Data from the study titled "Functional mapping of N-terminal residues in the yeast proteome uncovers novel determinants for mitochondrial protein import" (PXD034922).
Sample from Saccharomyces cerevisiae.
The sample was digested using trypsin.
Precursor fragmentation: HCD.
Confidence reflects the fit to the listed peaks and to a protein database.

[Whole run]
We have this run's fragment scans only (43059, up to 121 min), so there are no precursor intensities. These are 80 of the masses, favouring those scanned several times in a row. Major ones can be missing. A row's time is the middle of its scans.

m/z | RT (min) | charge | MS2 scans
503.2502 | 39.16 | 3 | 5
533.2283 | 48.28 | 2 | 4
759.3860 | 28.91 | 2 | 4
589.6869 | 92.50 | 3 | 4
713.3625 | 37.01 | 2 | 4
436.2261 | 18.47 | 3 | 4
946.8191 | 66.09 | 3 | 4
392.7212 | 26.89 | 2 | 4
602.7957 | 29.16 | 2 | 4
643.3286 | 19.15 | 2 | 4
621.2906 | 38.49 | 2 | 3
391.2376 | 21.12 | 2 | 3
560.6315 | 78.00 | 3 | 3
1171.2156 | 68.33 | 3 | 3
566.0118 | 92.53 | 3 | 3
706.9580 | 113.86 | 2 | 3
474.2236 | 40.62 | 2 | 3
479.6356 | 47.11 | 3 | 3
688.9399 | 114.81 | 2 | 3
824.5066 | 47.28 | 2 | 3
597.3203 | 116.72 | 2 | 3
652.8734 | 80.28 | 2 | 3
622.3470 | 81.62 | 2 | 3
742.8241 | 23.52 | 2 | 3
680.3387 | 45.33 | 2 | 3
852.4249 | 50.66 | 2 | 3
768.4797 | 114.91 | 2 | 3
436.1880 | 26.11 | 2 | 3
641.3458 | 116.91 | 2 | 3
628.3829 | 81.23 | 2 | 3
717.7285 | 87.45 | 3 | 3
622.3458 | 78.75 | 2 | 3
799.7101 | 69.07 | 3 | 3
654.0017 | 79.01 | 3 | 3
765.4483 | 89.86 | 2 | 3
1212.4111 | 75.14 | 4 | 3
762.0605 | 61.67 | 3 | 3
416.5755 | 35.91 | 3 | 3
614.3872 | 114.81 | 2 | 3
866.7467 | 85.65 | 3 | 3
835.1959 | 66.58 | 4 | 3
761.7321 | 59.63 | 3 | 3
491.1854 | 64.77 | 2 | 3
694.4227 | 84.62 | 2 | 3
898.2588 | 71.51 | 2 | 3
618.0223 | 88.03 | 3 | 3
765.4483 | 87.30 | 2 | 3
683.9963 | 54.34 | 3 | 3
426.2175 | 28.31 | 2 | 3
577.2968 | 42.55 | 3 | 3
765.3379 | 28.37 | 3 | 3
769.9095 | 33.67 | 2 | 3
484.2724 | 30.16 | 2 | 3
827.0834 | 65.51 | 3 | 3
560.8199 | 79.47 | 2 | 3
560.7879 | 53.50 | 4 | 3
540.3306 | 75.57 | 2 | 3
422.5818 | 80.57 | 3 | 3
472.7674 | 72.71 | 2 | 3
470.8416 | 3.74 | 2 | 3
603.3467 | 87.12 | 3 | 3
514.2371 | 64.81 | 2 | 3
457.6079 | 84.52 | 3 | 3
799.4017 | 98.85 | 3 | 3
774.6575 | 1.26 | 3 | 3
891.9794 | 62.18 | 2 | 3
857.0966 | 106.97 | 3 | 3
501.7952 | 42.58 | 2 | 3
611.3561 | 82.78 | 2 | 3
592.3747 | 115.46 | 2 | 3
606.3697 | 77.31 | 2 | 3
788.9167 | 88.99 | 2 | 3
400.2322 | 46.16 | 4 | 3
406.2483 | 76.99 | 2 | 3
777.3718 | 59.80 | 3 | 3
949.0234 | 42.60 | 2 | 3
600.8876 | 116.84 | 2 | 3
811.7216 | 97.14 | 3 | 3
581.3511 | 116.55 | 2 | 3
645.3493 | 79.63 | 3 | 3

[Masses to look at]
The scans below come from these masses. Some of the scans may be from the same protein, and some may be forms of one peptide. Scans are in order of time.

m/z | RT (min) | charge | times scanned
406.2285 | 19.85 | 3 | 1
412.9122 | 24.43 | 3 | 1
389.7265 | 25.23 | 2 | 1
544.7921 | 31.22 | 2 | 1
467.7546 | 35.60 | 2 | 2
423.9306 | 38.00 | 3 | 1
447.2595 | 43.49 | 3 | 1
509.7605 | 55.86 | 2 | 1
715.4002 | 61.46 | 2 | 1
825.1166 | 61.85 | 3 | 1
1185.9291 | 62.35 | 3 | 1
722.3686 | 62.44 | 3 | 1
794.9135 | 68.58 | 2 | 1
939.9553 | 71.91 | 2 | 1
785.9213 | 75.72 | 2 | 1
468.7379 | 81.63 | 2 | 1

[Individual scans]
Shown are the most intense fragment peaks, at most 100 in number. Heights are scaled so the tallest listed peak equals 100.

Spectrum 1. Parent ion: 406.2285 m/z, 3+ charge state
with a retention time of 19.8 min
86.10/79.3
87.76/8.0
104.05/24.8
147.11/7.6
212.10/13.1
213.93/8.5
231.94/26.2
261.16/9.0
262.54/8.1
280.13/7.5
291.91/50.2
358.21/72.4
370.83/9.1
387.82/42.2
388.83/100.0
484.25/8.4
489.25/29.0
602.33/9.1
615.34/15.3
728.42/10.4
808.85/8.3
Assignment: KGQSTLLMPNK, 0.99
Source protein: Eukaryotic peptide chain release factor GTP-binding subunit (SUP35, P05453)
Marked peaks:
- 147.11: y1
- 261.16: y2
- 358.21: y3
- 489.25: y4
- 602.33: y5
- 615.34: b6
- 728.42: b7
- 484.25: b5-H2O
- 212.10: internal PN
- 86.10: imm(L/I)
- 104.05: imm(M)

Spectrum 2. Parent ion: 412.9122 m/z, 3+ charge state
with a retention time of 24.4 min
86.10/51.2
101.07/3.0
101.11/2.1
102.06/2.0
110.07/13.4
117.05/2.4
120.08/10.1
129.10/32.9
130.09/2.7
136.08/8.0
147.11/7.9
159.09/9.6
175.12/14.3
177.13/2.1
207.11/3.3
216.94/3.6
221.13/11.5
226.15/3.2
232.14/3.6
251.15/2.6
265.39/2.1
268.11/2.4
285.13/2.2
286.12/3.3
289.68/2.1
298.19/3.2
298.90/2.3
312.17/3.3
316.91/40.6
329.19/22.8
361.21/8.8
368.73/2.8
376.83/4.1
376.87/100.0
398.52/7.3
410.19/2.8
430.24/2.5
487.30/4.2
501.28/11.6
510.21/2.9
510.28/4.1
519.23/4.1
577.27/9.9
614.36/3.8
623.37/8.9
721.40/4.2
Assignment: KPHFIIATPGR, 0.99
Source protein: ATP-dependent RNA helicase DBP8 (DBP8, P38719)
Marked peaks:
- 175.12: y1
- 232.14: y2
- 329.19: y3
- 430.24: y4
- 501.28: y5
- 614.36: y6
- 226.15: b2
- 510.28: b4
- 623.37: b5
- 368.73: b6^2
- 312.17: y3-NH3
- 207.11: y4-NH3^2
- 101.11: a1
- 86.10: imm(L/I)
- 110.07: imm(H)
- 120.08: imm(F)

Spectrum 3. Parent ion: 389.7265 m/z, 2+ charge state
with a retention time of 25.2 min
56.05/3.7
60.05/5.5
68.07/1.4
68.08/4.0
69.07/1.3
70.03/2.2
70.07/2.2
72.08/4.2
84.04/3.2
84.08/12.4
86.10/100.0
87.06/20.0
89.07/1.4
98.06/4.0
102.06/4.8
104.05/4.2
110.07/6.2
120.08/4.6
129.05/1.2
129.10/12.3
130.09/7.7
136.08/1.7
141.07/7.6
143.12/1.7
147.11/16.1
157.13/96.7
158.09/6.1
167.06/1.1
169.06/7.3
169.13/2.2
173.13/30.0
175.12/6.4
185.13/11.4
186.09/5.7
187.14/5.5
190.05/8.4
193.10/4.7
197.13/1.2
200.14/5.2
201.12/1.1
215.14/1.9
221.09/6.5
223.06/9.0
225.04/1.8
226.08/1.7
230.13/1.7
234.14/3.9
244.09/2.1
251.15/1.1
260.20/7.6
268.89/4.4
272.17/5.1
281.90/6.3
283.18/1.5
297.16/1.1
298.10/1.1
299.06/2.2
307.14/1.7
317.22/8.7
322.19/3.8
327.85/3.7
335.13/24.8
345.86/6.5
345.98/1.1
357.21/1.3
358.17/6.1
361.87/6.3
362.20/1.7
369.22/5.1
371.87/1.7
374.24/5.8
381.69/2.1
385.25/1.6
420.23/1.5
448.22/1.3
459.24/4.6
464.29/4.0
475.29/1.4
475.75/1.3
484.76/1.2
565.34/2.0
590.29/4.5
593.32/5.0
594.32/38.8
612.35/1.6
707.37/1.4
Assignment: none found

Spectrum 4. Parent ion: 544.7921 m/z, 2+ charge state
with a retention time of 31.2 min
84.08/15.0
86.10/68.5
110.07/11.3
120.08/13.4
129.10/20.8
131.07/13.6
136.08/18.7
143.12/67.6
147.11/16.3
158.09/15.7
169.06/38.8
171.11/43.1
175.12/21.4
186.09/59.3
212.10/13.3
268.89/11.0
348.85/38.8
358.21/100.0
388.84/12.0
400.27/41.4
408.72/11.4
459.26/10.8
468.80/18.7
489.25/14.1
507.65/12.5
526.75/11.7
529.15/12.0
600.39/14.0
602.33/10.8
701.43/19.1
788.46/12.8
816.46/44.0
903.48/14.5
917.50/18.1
Against scan 1, this peptide measures about 128.09 Da lighter. Shared peaks include scan 1's y1, y3, y4 and y5.
Assignment: GQSTLLMPNK, 0.99
Source protein: Eukaryotic peptide chain release factor GTP-binding subunit (SUP35, P05453)
Marked peaks:
- 147.11: y1
- 358.21: y3
- 489.25: y4
- 602.33: y5
- 816.46: y7
- 903.48: y8
- 186.09: b2
- 129.10: y1-H2O
- 169.06: b2-NH3
- 158.09: a2
- 212.10: internal PN
- 84.08: imm(K-NH3)
- 86.10: imm(L/I)

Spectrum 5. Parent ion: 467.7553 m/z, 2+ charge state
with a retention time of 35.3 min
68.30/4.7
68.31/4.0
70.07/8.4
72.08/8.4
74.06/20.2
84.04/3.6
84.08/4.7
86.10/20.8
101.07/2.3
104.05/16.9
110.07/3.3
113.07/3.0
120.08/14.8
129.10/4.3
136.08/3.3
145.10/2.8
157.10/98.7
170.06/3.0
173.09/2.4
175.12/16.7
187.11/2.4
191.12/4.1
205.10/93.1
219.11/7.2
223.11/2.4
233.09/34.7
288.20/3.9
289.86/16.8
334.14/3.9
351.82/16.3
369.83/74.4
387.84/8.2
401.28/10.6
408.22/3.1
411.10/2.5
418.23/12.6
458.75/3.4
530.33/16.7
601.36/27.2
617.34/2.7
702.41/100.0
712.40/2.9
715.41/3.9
Assignment: TMTAEILR, 0.99
Source protein: ATP-dependent RNA helicase DBP8 (DBP8, P38719)
Marked peaks:
- 175.12: y1
- 288.20: y2
- 401.28: y3
- 530.33: y4
- 601.36: y5
- 702.41: y6
- 233.09: b2
- 334.14: b3
- 408.22: y7-H2O^2
- 74.06: a1
- 205.10: a2
- 458.75: p-H2O^2
- 145.10: internal TA-CO
- 173.09: internal TA
- 84.04: imm(E-H2O)
- 86.10: imm(L/I)
- 104.05: imm(M)

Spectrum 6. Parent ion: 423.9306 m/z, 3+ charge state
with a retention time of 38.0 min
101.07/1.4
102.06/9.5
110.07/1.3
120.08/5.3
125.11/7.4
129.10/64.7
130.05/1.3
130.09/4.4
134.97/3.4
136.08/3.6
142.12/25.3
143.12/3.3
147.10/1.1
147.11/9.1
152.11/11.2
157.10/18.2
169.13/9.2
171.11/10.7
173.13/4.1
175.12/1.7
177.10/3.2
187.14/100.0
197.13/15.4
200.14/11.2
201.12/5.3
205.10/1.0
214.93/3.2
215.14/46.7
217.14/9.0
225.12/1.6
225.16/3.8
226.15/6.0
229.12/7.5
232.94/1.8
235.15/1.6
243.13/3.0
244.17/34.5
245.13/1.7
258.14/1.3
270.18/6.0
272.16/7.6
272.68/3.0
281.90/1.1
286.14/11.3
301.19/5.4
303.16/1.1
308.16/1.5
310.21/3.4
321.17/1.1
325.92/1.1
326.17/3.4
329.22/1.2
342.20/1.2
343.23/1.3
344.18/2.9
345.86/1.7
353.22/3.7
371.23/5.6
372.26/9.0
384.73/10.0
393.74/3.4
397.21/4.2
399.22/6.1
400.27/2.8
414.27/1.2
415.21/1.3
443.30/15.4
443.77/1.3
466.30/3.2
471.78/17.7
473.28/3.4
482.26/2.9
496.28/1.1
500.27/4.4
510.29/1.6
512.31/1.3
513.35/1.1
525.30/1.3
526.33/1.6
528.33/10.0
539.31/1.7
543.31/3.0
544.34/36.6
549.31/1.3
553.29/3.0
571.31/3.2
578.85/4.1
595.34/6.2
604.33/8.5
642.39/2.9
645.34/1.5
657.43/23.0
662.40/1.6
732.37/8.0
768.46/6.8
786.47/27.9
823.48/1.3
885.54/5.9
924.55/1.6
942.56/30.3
Assignment: LTIGVELTAKPK, 0.99
Source protein: Pleiotropic ABC efflux transporter of multiple drugs (PDR5, P33302)
Marked peaks:
- 147.11: y1
- 244.17: y2
- 372.26: y3
- 443.30: y4
- 544.34: y5
- 272.68: y5^2
- 657.43: y6
- 329.22: y6^2
- 786.47: y7
- 393.74: y7^2
- 885.54: y8
- 942.56: y9
- 471.78: y9^2
- 528.33: y10^2
- 578.85: y11^2
- 215.14: b2
- 129.10: y1-H2O
- 130.09: y1-NH3
- 226.15: y2-H2O
- 526.33: y5-H2O
- 768.46: y7-H2O
- 384.73: y7-H2O^2
- 924.55: y9-H2O
- 197.13: b2-H2O
- 310.21: b3-H2O
- 466.30: b5-H2O
- 595.34: b6-H2O
- 187.14: a2
- 143.12: internal IG-CO
- 157.10: internal GV
- 171.11: internal IG
- 200.14: internal AK
- 201.12: internal VE-CO
- 225.12: internal EL-H2O
- 229.12: internal VE
- 243.13: internal EL
- 270.18: internal IGV
- 272.16: internal TIG
- 286.14: internal GVE
- 301.19: internal TAK
- 326.17: internal ELT-H2O
- 342.20: internal VEL
- 344.18: internal ELT
- 371.23: internal TIGV
- 399.22: internal IGVE
- 414.27: internal LTAK
- 102.06: imm(E)

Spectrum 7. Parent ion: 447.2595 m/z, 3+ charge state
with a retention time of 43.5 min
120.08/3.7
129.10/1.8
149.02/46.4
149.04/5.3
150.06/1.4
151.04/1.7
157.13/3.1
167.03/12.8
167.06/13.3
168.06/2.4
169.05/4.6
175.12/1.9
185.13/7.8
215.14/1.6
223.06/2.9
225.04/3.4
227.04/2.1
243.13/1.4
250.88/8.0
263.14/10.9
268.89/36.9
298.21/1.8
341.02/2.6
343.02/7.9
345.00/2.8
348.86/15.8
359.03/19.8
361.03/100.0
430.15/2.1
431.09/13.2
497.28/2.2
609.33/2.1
Assignment: IEYILVPEHVK, 0.60
Source protein: ATP-dependent RNA helicase DBP8 (DBP8, P38719), if the peptide is right
Marked peaks:
- 609.33: y5
- 243.13: b2
- 129.10: y1-H2O
- 215.14: a2

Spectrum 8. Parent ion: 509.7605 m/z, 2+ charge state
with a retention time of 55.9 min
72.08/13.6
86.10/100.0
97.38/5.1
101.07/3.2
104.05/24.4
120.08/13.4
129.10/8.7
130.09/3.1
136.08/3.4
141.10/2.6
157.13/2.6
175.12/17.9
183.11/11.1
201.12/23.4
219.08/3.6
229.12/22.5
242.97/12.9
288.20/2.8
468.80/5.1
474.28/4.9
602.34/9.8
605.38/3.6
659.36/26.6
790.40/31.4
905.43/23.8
Assignment: LDMGQWIR, 0.99
Source protein: Pre-mRNA-splicing factor CLF1 (CLF1, Q12309)
Marked peaks:
- 175.12: y1
- 288.20: y2
- 474.28: y3
- 602.34: y4
- 659.36: y5
- 790.40: y6
- 905.43: y7
- 229.12: b2
- 201.12: a2
- 86.10: imm(L/I)
- 101.07: imm(Q)
- 104.05: imm(M)

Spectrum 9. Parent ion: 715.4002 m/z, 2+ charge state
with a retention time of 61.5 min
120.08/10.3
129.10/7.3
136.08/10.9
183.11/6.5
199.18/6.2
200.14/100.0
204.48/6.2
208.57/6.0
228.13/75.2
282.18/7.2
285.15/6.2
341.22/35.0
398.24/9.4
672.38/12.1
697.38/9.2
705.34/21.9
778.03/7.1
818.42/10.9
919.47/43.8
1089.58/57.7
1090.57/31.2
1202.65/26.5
Assignment: NLIGITIENIDSK, 0.99
Source protein: Regulatory protein SWI4 (SWI4, P25302)
Marked peaks:
- 705.34: y6
- 818.42: y7
- 919.47: y8
- 1089.58: y10
- 1202.65: y11
- 228.13: b2
- 341.22: b3
- 398.24: b4
- 129.10: y1-H2O
- 200.14: a2

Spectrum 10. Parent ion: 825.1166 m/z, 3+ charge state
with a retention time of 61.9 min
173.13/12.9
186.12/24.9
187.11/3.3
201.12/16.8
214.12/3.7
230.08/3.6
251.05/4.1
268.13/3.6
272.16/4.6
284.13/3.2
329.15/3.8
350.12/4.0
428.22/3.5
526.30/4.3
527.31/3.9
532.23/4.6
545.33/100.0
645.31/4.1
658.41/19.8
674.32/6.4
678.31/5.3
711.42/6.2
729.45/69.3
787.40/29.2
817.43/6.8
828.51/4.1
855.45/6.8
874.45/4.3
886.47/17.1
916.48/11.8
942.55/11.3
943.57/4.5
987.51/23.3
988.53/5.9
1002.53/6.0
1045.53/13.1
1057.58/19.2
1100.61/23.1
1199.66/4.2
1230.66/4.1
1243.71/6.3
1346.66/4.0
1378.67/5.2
Assignment: GKPPLFAYQVESVDNVAIPSTLK, 0.90
Source protein: ATP-dependent RNA helicase DBP8 (DBP8, P38719)
Marked peaks:
- 545.33: y5
- 658.41: y6
- 729.45: y7
- 828.51: y8
- 942.55: y9
- 1057.58: y10
- 1243.71: y12
- 186.12: b2
- 711.42: b7
- 1002.53: b9
- 1230.66: b11
- 527.31: y5-H2O
- 1199.66: y22-H2O^2
- 187.11: internal SV
- 214.12: internal NV
- 230.08: internal DN
- 329.15: internal VDN
- 526.30: internal PPLFA

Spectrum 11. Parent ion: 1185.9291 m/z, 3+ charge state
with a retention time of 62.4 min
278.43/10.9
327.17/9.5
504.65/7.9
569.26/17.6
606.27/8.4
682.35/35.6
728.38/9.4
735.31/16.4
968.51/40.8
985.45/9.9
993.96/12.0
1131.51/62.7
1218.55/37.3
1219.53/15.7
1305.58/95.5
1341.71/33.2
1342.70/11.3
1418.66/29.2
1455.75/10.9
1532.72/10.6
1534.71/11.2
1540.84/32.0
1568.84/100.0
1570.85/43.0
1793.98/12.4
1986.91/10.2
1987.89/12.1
Assignment: NILEQVDRPLYNLPQTGANISSPAEVEENSEK selected as M+1, 0.90
Source protein: Vacuolar protein sorting-associated protein 5 (VPS5, Q92331)
Marked peaks:
- 606.27: y5
- 735.31: y6
- 1131.51: y10
- 1218.55: y11
- 1305.58: y12
- 1418.66: y13
- 1986.91: y19
- 993.96: y19^2
- 968.51: b8
- 1341.71: b11
- 1455.75: b12
- 728.38: b12^2
- 1568.84: b13
- 985.45: y19-NH3^2
- 1540.84: a13
- 327.17: internal PQT
- 569.26: internal PQTGAN

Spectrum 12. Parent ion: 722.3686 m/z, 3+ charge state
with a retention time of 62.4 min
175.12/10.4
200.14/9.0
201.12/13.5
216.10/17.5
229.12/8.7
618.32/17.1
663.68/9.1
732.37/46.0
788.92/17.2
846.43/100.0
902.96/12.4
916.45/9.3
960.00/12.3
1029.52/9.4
Assignment: GSTNIDILDLEELREYQR selected as M+1, 0.90
Source protein: Pre-mRNA-splicing factor CLF1 (CLF1, Q12309)
Marked peaks:
- 175.12: y1
- 618.32: y9^2
- 732.37: y11^2
- 788.92: y12^2
- 846.43: y13^2
- 902.96: y14^2
- 960.00: y15^2
- 201.12: internal ID-CO
- 216.10: internal TN
- 229.12: internal ID

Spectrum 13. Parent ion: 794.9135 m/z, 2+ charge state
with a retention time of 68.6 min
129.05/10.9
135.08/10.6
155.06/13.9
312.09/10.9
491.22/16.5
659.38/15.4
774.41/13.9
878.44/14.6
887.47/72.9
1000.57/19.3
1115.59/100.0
Assignment: GSTNIDILDLEELR selected as M+1, 0.85
Source protein: Pre-mRNA-splicing factor CLF1 (CLF1, Q12309)
Marked peaks:
- 659.38: y5
- 774.41: y6
- 887.47: y7
- 1000.57: y8
- 1115.59: y9

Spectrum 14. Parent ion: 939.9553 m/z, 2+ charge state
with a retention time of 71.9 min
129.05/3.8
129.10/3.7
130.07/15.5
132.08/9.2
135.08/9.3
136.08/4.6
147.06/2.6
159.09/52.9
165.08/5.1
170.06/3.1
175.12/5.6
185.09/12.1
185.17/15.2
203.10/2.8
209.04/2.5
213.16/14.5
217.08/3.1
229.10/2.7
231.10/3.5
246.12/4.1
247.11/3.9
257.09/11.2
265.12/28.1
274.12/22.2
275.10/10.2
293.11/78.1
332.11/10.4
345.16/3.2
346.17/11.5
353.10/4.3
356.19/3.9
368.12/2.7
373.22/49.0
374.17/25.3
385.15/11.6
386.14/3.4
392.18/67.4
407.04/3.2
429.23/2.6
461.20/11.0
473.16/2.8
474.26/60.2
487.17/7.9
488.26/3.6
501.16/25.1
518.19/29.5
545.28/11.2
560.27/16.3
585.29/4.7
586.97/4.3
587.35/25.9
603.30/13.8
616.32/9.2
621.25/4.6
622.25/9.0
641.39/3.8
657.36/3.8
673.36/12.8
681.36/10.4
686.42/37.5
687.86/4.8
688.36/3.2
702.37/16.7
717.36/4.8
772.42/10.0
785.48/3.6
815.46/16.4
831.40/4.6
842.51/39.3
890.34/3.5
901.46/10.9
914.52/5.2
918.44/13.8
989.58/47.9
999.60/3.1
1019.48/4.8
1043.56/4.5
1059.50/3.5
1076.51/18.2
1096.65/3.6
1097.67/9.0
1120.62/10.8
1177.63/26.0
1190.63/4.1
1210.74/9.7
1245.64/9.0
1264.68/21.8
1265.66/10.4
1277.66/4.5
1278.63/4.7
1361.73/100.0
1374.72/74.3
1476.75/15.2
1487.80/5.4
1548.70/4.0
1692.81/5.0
Assignment: WSEDPSGMFGVVLTPTR, 0.99
Source protein: ATP-dependent RNA helicase DBP8 (DBP8, P38719)
Marked peaks:
- 175.12: y1
- 373.22: y3
- 474.26: y4
- 587.35: y5
- 686.42: y6
- 785.48: y7
- 842.51: y8
- 989.58: y9
- 1120.62: y10
- 1177.63: y11
- 1264.68: y12
- 1361.73: y13
- 681.36: y13^2
- 1476.75: y14
- 1692.81: y16
- 274.12: b2
- 518.19: b4
- 890.34: b8
- 356.19: y3-NH3
- 385.15: b3-H2O
- 246.12: a2
- 185.09: internal PS
- 185.17: internal VL-CO
- 213.16: internal VL
- 217.08: internal SE
- 332.11: internal SED
- 159.09: imm(W)

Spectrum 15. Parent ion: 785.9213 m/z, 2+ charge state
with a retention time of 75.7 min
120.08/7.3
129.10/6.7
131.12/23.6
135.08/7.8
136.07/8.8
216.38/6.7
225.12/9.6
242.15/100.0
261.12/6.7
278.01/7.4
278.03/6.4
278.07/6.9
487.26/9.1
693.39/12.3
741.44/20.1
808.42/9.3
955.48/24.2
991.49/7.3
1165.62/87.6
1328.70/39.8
Assignment: unassigned

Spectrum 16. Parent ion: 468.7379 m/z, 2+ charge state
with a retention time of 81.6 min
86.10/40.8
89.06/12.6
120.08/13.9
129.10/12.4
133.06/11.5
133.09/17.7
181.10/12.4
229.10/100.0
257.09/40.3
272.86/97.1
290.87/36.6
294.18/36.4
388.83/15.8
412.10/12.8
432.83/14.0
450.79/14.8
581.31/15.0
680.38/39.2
Assignment: unknown

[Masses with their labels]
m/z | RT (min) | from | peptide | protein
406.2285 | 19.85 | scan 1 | KGQSTLLMPNK | SUP35
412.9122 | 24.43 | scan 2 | KPHFIIATPGR | DBP8
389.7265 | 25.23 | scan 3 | unassigned | -
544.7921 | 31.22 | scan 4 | GQSTLLMPNK | SUP35
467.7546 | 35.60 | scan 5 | TMTAEILR | DBP8
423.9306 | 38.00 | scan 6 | LTIGVELTAKPK | PDR5
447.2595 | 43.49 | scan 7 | IEYILVPEHVK (uncertain) | DBP8, if the peptide is right
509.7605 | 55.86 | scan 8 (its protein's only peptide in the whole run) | LDMGQWIR | CLF1 (rests on one peptide)
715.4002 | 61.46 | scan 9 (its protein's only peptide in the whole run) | NLIGITIENIDSK | SWI4 (rests on one peptide)
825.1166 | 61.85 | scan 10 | GKPPLFAYQVESVDNVAIPSTLK | DBP8
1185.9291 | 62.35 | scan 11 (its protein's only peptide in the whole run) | NILEQVDRPLYNLPQTGANISSPAEVEENSEK selected as M+1 | VPS5 (rests on one peptide)
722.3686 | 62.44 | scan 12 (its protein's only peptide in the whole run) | GSTNIDILDLEELREYQR selected as M+1 | CLF1 (rests on one peptide)
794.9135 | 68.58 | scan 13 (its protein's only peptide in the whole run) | GSTNIDILDLEELR selected as M+1 | CLF1 (rests on one peptide)
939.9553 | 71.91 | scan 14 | WSEDPSGMFGVVLTPTR | DBP8
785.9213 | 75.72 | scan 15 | unassigned | -
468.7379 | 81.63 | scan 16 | unassigned | -

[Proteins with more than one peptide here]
- Scans 1 and 4: 2 peptides of Eukaryotic peptide chain release factor GTP-binding subunit (SUP35, P05453). These scans cover residues 516-526 of its 685 residues.
- Scans 2, 5, 10 and 14: 4 peptides of ATP-dependent RNA helicase DBP8 (DBP8, P38719). These scans cover residues 64-80, 120-130, 206-228 and 264-271 of its 431 residues. Scan 7 may belong here too.
- Scans 8, 12 and 13: 3 peptides of Pre-mRNA-splicing factor CLF1 (CLF1, Q12309). These scans cover residues 31-48 and 63-70 of its 687 residues.